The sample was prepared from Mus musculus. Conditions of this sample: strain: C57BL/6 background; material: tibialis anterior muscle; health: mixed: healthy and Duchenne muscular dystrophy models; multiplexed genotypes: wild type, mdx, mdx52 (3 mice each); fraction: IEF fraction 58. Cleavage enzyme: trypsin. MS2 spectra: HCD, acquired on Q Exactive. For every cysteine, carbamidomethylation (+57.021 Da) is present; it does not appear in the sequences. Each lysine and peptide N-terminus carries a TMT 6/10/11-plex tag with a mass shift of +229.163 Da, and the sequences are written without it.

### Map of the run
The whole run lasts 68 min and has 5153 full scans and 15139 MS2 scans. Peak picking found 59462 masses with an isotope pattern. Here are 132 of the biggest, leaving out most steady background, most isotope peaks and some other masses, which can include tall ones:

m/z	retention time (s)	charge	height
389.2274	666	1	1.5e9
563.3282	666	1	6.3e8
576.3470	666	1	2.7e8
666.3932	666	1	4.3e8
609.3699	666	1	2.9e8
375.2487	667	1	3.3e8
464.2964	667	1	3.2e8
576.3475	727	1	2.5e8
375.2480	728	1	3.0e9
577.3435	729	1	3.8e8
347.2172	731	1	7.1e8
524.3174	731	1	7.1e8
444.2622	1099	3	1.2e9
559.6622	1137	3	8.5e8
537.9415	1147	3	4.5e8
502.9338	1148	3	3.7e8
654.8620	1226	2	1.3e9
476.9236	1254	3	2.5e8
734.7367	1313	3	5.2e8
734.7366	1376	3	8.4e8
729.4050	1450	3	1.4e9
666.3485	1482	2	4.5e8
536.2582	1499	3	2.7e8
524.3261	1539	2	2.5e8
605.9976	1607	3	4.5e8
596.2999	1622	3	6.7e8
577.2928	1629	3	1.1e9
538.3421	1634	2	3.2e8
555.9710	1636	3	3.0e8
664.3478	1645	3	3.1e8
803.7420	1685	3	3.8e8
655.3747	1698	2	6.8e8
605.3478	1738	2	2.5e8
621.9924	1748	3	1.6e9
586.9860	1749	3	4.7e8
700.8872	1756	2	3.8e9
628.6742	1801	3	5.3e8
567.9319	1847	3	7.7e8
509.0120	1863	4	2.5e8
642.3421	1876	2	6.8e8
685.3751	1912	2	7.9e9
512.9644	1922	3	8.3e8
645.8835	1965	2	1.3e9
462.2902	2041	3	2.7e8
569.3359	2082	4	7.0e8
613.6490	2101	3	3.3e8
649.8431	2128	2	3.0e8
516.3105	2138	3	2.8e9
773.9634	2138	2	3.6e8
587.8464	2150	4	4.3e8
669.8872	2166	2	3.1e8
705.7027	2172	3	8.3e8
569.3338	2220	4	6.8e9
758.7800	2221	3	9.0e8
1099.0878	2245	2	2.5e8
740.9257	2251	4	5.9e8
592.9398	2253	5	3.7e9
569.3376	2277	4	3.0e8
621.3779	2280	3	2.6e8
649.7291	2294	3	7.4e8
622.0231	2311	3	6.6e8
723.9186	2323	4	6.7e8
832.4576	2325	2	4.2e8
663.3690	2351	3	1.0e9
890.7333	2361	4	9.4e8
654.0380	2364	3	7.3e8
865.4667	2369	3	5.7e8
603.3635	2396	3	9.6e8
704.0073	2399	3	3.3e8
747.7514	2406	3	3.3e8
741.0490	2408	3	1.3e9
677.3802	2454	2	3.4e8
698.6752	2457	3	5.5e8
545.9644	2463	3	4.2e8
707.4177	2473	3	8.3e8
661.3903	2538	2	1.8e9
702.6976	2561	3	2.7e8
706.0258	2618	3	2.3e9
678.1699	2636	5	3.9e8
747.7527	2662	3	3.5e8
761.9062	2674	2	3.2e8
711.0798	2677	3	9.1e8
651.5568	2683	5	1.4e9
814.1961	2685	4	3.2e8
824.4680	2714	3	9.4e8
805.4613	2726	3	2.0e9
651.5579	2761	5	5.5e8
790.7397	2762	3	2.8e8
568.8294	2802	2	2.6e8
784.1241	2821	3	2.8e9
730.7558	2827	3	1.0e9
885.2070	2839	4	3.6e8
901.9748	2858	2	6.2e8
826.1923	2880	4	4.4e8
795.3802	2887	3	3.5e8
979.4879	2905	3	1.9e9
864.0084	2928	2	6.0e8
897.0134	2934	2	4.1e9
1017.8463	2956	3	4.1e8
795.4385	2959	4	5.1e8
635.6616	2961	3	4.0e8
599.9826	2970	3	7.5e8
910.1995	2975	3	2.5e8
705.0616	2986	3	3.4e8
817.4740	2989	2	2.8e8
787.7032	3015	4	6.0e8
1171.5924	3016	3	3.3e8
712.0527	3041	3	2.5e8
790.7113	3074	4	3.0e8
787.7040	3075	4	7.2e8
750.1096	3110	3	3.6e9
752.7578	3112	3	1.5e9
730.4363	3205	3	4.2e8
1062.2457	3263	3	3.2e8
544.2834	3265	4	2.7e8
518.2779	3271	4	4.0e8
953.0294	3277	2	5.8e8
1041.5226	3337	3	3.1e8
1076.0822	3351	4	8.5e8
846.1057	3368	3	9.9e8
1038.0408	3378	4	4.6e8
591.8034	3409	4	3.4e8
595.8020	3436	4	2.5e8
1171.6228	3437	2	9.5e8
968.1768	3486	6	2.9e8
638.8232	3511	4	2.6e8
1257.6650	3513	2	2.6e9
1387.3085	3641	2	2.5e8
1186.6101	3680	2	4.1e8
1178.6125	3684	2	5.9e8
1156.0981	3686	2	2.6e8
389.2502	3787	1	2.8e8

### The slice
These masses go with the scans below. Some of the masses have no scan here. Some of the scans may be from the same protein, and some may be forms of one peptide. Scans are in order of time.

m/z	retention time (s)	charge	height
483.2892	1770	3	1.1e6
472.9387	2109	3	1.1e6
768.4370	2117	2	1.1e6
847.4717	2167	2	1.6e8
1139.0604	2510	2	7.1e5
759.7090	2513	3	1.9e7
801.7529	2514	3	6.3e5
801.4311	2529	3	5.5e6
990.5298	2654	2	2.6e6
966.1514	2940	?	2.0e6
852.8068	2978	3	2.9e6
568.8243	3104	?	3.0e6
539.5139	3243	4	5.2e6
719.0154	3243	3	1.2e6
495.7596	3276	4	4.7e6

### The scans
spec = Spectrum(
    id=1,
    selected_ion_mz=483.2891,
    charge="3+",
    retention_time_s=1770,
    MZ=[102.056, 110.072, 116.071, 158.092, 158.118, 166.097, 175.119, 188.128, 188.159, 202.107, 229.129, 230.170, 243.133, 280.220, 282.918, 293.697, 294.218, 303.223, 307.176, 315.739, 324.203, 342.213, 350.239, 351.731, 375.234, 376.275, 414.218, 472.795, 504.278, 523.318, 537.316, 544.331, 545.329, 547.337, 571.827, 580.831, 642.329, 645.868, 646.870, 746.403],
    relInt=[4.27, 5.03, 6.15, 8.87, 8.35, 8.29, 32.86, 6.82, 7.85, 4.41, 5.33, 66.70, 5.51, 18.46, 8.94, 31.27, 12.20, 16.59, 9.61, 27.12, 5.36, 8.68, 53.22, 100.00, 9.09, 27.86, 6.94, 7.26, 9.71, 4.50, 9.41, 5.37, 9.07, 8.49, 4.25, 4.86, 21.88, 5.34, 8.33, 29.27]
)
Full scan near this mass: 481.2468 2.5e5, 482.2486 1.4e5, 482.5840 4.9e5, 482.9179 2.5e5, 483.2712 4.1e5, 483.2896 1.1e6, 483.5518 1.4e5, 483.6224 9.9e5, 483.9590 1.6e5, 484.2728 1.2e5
Candidate: KDLEESIR
Reliability: 99%
Alternatives: none found
Protein: Nebulin (Neb, A0A571BF58)
Interpreted peaks:
m/z 351.73: b2 2+
m/z 230.17: cleaved tag
m/z 175.12: y1
m/z 746.40: y6
m/z 294.22: b1 2+
m/z 504.28: y4
m/z 537.32: b5 2+
m/z 375.23: y3
m/z 158.09: y1-NH3
m/z 472.80: b4 2+
m/z 580.83: b6 2+
m/z 102.06: Imm-E
m/z 571.83: b6-H2O 2+

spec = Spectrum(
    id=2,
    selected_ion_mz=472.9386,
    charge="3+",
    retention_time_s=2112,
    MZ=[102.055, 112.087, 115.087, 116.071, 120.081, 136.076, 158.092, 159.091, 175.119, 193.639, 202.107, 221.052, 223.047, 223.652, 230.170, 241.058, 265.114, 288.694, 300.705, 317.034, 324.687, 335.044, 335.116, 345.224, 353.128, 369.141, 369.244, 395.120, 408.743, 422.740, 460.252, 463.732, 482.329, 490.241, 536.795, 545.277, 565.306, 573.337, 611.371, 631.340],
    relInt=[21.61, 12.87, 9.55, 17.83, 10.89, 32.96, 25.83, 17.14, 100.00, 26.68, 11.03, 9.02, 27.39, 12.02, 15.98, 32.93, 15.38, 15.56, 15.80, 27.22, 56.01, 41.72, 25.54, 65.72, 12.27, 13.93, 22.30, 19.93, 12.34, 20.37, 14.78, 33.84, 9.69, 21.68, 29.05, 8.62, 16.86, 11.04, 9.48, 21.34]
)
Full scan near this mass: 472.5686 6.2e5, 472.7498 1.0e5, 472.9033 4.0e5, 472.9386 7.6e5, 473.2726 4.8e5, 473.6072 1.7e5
Candidate: RLESELDGLR
Reliability: 99%
Alternatives: none found
Protein: 3-hydroxyanthranilate 3,4-dioxygenase (Haao, Q78JT3)
Interpreted peaks:
m/z 175.12: y1
m/z 345.22: y3
m/z 536.80: b7 2+
m/z 193.64: b1 2+
m/z 158.09: y1-NH3
m/z 102.06: Imm-E
m/z 422.74: b5 2+
m/z 565.31: b8 2+
m/z 230.17: cleaved tag
m/z 460.25: y4
m/z 112.09: Imm-R-NH3
m/z 573.34: y5
m/z 482.33: b2-NH3
m/z 611.37: b3-NH3

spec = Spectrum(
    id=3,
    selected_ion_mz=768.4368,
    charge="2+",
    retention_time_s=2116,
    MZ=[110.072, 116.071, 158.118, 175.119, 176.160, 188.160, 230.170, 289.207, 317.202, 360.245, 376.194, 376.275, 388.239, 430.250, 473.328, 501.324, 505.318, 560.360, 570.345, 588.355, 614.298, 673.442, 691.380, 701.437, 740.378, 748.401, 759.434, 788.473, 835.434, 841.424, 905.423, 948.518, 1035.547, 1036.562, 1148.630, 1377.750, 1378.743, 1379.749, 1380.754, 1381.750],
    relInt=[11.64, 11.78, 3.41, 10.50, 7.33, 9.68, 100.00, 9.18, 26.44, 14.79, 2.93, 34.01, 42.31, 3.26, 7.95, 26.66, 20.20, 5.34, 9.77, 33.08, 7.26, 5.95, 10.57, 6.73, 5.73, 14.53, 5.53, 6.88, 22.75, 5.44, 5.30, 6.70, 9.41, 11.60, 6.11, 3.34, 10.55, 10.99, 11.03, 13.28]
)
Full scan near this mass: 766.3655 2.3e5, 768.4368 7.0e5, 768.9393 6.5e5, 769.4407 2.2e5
Candidate: SALSISGGEEK
Reliability: 99%
Alternatives: none found
Protein: Nebulin (Neb, A0A571BF58)
Interpreted peaks:
m/z 230.17: cleaved tag
m/z 388.24: b2
m/z 376.28: y1
m/z 588.36: b4
m/z 501.32: b3
m/z 317.20: b1
m/z 835.43: y6
m/z 505.32: y2
m/z 360.25: a2
m/z 748.40: y5
m/z 691.38: y4
m/z 570.35: b4-H2O
m/z 1035.55: y8
m/z 289.21: a1
m/z 473.33: a3
m/z 788.47: b6
m/z 701.44: b5
m/z 948.52: y7
m/z 1148.63: y9
m/z 673.44: a5
m/z 759.43: precursor-H2O 2+
m/z 560.36: a4

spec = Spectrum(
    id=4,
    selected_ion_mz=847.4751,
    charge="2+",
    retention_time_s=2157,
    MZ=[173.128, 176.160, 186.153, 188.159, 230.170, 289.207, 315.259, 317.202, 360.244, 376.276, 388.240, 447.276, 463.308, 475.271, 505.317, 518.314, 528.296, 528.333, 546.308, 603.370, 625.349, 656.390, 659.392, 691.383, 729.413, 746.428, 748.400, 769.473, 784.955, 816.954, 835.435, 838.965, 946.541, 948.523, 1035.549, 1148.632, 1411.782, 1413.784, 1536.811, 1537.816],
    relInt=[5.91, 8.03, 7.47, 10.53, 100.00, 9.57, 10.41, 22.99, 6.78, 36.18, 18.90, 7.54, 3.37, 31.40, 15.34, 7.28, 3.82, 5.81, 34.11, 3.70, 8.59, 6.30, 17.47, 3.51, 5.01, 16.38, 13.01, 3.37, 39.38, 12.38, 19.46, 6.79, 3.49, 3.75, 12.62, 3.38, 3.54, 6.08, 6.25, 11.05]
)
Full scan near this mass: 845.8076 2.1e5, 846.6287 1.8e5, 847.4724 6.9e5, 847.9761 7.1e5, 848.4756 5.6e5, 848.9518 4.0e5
Against scan 3, the neutral mass is about 158.08 Da heavier. Recurring here: that scan's y1, y2, y4, y5, y6, y7, y8 and y9. Shifted by that mass: that scan's b3 to 659.39 (b5 here), b4 to 746.43 (b6 here), b6 to 946.54 (b8 here).
Candidate: SASALSISGGEEK
Reliability: 99%
Alternatives: none found
Protein: Nebulin (Neb, A0A571BF58)
Interpreted peaks:
m/z 230.17: cleaved tag
m/z 376.28: y1
m/z 546.31: b4
m/z 475.27: b3
m/z 317.20: b1
m/z 835.44: y6
m/z 388.24: b2
m/z 659.39: b5
m/z 746.43: b6
m/z 505.32: y2
m/z 748.40: y5
m/z 1035.55: y8
m/z 289.21: a1
m/z 447.28: a3
m/z 518.31: a4
m/z 838.97: precursor-NH3 2+
m/z 360.24: a2
m/z 528.30: b4-H2O
m/z 948.52: y7
m/z 691.38: y4
m/z 946.54: b8
m/z 1148.63: y9

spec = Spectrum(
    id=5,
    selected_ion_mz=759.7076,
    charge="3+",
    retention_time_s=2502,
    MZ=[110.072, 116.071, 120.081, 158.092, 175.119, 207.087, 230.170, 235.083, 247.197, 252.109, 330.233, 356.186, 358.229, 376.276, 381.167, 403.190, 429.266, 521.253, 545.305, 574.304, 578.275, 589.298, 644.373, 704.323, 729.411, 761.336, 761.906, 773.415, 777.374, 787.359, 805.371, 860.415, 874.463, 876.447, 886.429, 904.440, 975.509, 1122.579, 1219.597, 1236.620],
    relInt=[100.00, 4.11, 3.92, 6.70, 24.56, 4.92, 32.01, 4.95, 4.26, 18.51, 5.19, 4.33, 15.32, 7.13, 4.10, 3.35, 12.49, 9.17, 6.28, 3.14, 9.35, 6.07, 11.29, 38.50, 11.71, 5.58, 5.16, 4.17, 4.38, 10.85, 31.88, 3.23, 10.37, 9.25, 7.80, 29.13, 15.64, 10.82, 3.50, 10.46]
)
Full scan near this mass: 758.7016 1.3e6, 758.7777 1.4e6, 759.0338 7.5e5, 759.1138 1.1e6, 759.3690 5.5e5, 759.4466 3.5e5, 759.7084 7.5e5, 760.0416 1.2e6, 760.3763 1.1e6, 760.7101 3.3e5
Candidate: QACDTVHNFTTEVIQER
Reliability: 99%
Alternatives: none found
Protein: Cytochrome P450, family 4, subfamily f, polypeptide 39 (Cyp4f39, Q8BGU0)
Interpreted peaks:
m/z 110.07: Imm-H
m/z 704.32: b4
m/z 230.17: cleaved tag
m/z 805.37: b5
m/z 904.44: b6
m/z 175.12: y1
m/z 252.11: internal HN
m/z 975.51: y8
m/z 358.23: b1
m/z 429.27: b2
m/z 644.37: y5
m/z 787.36: b5-H2O
m/z 1122.58: y9
m/z 1236.62: y10
m/z 874.46: y7
m/z 578.28: b8 2+
m/z 876.45: a6
m/z 521.25: b7 2+
m/z 886.43: b6-H2O
m/z 158.09: y1-NH3
m/z 545.31: y4
m/z 589.30: b3
m/z 330.23: a1
m/z 777.37: a5
m/z 773.42: y6
m/z 120.08: Imm-F
m/z 1219.60: y10-NH3

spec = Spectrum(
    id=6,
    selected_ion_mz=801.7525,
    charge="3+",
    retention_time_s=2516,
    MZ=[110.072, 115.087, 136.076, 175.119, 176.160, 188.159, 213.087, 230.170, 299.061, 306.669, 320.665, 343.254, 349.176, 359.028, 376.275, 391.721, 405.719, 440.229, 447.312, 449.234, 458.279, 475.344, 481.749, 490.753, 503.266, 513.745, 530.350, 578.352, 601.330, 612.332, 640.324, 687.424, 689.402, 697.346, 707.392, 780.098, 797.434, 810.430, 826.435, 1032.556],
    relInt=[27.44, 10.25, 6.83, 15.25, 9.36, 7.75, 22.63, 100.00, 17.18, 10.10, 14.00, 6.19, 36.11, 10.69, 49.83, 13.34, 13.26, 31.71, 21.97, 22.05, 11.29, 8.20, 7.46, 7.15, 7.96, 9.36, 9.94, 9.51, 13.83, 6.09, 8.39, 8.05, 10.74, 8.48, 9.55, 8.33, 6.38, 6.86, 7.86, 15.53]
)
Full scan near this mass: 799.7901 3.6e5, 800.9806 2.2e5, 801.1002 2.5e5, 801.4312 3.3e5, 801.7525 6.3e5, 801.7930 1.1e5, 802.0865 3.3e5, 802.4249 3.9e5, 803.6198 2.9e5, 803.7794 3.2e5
Candidate: EGSHGLSM(+15.99)LGRPDIEMAK picked at isotope +1
Reliability: 90%
Alternatives: none found
Protein: Nebulin (Neb, A0A571BF58)
Interpreted peaks:
m/z 230.17: cleaved tag
m/z 376.28: y1
m/z 349.18: b5 2+
m/z 440.23: b7-H2O 2+
m/z 110.07: Imm-H
m/z 213.09: internal PD
m/z 449.23: b7 2+
m/z 447.31: y2
m/z 1032.56: y7
m/z 320.67: b4 2+
m/z 405.72: b6 2+
m/z 707.39: y4
m/z 578.35: y3
m/z 513.75: b8-H2O 2+
m/z 697.35: b5
m/z 640.32: b4
m/z 503.27: b3
m/z 810.43: b6
m/z 612.33: a4

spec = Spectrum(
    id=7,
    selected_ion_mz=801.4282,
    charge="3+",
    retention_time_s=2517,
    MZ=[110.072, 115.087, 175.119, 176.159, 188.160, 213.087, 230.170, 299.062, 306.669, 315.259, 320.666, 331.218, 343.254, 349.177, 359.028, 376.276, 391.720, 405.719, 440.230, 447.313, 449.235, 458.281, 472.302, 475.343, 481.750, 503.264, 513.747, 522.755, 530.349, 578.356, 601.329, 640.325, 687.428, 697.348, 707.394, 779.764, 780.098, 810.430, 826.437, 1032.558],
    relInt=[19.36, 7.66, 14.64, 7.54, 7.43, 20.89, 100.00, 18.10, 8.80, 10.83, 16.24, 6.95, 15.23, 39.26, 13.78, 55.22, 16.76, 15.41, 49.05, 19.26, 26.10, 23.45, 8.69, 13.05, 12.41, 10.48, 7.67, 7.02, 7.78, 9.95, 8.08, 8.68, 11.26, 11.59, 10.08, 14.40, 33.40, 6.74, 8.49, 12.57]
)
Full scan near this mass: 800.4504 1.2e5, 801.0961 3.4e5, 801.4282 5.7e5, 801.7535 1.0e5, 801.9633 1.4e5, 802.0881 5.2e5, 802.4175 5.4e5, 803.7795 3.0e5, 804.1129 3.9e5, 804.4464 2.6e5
Candidate: EGSHGLSM(+15.99)LGRPDIEMAK
Reliability: 90%
Alternatives: none found
Protein: Nebulin (Neb, A0A571BF58)
Interpreted peaks:
m/z 230.17: cleaved tag
m/z 376.28: y1
m/z 440.23: b7-H2O 2+
m/z 349.18: b5 2+
m/z 449.24: b7 2+
m/z 213.09: internal PD
m/z 110.07: Imm-H
m/z 447.31: y2
m/z 320.67: b4 2+
m/z 405.72: b6 2+
m/z 1032.56: y7
m/z 697.35: b5
m/z 503.26: b3
m/z 707.39: y4
m/z 578.36: y3
m/z 640.33: b4
m/z 513.75: b8-H2O 2+
m/z 522.76: b8 2+
m/z 331.22: a1
m/z 810.43: b6

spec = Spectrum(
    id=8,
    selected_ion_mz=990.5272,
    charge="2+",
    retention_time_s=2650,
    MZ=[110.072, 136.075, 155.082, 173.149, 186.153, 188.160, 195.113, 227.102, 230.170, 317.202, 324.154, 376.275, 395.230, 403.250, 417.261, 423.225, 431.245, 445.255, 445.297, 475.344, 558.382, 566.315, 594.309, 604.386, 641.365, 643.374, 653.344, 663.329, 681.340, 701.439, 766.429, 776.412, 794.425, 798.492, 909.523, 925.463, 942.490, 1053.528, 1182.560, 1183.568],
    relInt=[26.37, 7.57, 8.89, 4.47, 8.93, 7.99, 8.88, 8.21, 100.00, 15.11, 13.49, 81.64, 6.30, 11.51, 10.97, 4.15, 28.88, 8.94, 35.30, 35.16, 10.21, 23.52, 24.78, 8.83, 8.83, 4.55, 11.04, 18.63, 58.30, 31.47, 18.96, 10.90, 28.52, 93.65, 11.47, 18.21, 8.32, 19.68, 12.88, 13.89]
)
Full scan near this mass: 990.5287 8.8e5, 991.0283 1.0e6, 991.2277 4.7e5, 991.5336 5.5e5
Candidate: SNYSIMQEPPEVK
Reliability: 99%
Alternatives: none found
Protein: Nebulin (Neb, A0A571BF58)
Interpreted peaks:
m/z 230.17: cleaved tag
m/z 798.49: y5
m/z 376.28: y1
m/z 681.34: b4
m/z 475.34: y2
m/z 701.44: y4
m/z 431.25: b2
m/z 794.43: b5
m/z 594.31: b3
m/z 566.32: a3
m/z 1053.53: b7
m/z 766.43: a5
m/z 663.33: b4-H2O
m/z 925.46: b6
m/z 317.20: b1
m/z 1183.57: b8 13C
m/z 324.15: internal EPP
m/z 1182.56: b8
m/z 403.25: a2
m/z 909.52: y6-H2O
m/z 653.34: a4
m/z 776.41: b5-H2O
m/z 195.11: internal PP
m/z 604.39: y3
m/z 227.10: internal EP
m/z 136.08: Imm-Y
m/z 423.23: internal PPEV

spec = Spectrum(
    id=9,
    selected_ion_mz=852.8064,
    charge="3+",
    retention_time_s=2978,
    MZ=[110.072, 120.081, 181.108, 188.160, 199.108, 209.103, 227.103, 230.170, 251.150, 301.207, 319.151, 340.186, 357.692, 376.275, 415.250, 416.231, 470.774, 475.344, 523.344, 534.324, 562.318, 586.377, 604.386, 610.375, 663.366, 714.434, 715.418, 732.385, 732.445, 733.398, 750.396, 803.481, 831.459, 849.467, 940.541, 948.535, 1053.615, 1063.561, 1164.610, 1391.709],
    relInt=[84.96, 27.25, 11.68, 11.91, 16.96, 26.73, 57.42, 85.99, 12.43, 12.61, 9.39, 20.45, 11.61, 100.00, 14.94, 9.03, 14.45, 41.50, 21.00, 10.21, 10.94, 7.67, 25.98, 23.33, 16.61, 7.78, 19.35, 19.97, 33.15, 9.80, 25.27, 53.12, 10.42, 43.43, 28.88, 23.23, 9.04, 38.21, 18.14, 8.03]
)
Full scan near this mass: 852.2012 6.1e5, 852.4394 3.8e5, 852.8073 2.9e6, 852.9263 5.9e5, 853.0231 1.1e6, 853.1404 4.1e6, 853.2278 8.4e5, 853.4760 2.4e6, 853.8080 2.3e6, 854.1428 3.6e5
Candidate: ANFTSVVDTPEIIHAQQ(+0.98)VK
Reliability: 99%
Alternatives: none found
Protein: Nebulin (Neb, A0A571BF58)
Interpreted peaks:
m/z 376.28: y1
m/z 230.17: cleaved tag
m/z 110.07: Imm-H
m/z 227.10: internal PE
m/z 803.48: y5
m/z 849.47: b6
m/z 475.34: y2
m/z 1063.56: b8
m/z 732.45: y4
m/z 940.54: y6
m/z 120.08: Imm-F
m/z 209.10: internal HA
m/z 604.39: y3
m/z 750.40: b5
m/z 948.54: b7
m/z 340.19: internal PEI
m/z 732.39: b5-H2O
m/z 715.42: y4-NH3
m/z 1164.61: b9
m/z 199.11: internal TP
m/z 663.37: b4
m/z 415.25: b2
m/z 470.77: y6 2+
m/z 301.21: b1
m/z 251.15: internal IH
m/z 181.11: internal HA-CO
m/z 562.32: b3
m/z 831.46: b6-H2O
m/z 534.32: a3
m/z 1053.62: y7
m/z 714.43: y4-H2O
m/z 586.38: y3-H2O

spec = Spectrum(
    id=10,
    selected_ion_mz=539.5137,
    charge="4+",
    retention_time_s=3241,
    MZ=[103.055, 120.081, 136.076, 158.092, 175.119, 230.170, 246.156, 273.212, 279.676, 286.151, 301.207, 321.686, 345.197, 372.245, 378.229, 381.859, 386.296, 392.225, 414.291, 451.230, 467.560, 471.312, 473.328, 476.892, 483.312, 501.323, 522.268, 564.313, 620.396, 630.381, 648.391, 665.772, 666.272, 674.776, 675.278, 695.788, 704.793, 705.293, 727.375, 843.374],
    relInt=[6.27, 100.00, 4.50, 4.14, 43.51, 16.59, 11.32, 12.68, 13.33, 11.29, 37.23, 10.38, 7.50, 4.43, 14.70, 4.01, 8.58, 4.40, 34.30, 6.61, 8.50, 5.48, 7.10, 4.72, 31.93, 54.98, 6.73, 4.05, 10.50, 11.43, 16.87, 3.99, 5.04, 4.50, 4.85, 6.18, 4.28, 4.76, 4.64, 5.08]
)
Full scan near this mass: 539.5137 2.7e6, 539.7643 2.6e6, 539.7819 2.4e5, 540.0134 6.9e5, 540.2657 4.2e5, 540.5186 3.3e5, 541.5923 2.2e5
Candidate: AISFVGSNQAGEYIFER, carrying a calcium ion in place of two protons (+37.947 Da) at an undetermined site
Reliability: 90%
Alternatives: none found
Protein: Methylmalonate-semialdehyde/malonate-semialdehyde dehydrogenase [acylating], mitochondrial (Aldh6a1, Q9EQ20)
Interpreted peaks:
m/z 120.08: Imm-F
m/z 501.32: b3
m/z 175.12: y1
m/z 301.21: b1
m/z 414.29: b2
m/z 483.31: b3-H2O
m/z 648.39: b4
m/z 230.17: cleaved tag
m/z 273.21: a1
m/z 630.38: b4-H2O
m/z 286.15: y2-H2O
m/z 620.40: a4
m/z 386.30: a2
m/z 473.33: a3
m/z 451.23: y3
m/z 695.79: y12-H2O 2+
m/z 705.29: y12 2+ 13C
m/z 727.38: y5
m/z 136.08: Imm-Y
m/z 704.79: y12 2+
m/z 158.09: y1-NH3
m/z 564.31: y4

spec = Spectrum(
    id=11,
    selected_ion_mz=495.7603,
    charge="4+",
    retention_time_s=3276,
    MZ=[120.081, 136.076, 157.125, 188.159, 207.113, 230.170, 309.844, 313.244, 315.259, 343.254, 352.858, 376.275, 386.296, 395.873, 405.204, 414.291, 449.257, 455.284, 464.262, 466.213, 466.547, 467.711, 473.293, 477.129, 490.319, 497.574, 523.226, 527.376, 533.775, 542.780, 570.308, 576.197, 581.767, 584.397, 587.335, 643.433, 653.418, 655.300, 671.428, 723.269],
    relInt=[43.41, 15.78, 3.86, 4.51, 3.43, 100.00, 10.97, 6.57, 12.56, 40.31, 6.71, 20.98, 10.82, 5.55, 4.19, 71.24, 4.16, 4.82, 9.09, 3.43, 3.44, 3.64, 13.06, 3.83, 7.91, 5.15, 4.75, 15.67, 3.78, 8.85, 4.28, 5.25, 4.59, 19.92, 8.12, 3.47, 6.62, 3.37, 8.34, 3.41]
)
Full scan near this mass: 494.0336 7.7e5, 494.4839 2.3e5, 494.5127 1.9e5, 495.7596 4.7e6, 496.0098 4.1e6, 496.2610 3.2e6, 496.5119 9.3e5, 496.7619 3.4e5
Candidate: LALGSFVEEYNNK + a calcium ion in place of two protons (+37.947 Da) (site open)
Reliability: 90%
Alternatives: none found
Protein: DDB1- and CUL4-associated factor 7 (Dcaf7, P61963)
Interpreted peaks:
m/z 230.17: cleaved tag
m/z 414.29: b2
m/z 120.08: Imm-F
m/z 343.25: b1
m/z 376.28: y1
m/z 584.40: b4
m/z 136.08: Imm-Y
m/z 527.38: b3
m/z 473.29: y2-NH3
m/z 315.26: a1
m/z 386.30: a2
m/z 671.43: b5
m/z 587.34: y3-NH3
m/z 490.32: y2
m/z 653.42: b5-H2O
m/z 523.23: y6-H2O 2+
m/z 581.77: y7 2+
m/z 467.71: y5 2+
m/z 643.43: a5
m/z 655.30: y8 2+

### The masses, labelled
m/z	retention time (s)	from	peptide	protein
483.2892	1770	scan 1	KDLEESIR	Neb
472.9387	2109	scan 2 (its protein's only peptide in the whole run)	RLESELDGLR	Haao (rests on one peptide)
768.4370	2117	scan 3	SALSISGGEEK	Neb
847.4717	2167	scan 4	SASALSISGGEEK	Neb
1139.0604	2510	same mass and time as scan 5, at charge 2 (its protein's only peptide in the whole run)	QACDTVHNFTTEVIQER	Cyp4f39 (rests on one peptide)
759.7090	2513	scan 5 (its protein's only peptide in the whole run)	QACDTVHNFTTEVIQER	Cyp4f39 (rests on one peptide)
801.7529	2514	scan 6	EGSHGLSM(+15.99)LGRPDIEMAK picked at isotope +1	Neb
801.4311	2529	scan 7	EGSHGLSM(+15.99)LGRPDIEMAK	Neb
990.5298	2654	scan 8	SNYSIMQEPPEVK	Neb
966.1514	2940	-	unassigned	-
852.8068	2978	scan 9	ANFTSVVDTPEIIHAQQ(+0.98)VK	Neb
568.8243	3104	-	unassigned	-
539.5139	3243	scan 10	AISFVGSNQAGEYIFER with a calcium ion in place of two protons (+37.947 Da); the site is not settled	Aldh6a1
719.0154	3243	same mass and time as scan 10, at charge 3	AISFVGSNQAGEYIFER and a calcium ion in place of two protons (+37.947 Da), position not fixed by the fragments	Aldh6a1
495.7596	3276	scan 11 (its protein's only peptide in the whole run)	LALGSFVEEYNNK and a calcium ion in place of two protons (+37.947 Da), position not fixed by the fragments	Dcaf7 (rests on one peptide)

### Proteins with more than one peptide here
- Scans 1, 3, 4, 6, 7, 8 and 9: 6 peptides of Nebulin (Neb, A0A571BF58). These scans cover residues 6459-6471, 6526-6543, 6735-6742, 6817-6835 and 7392-7404 of its 7523 residues.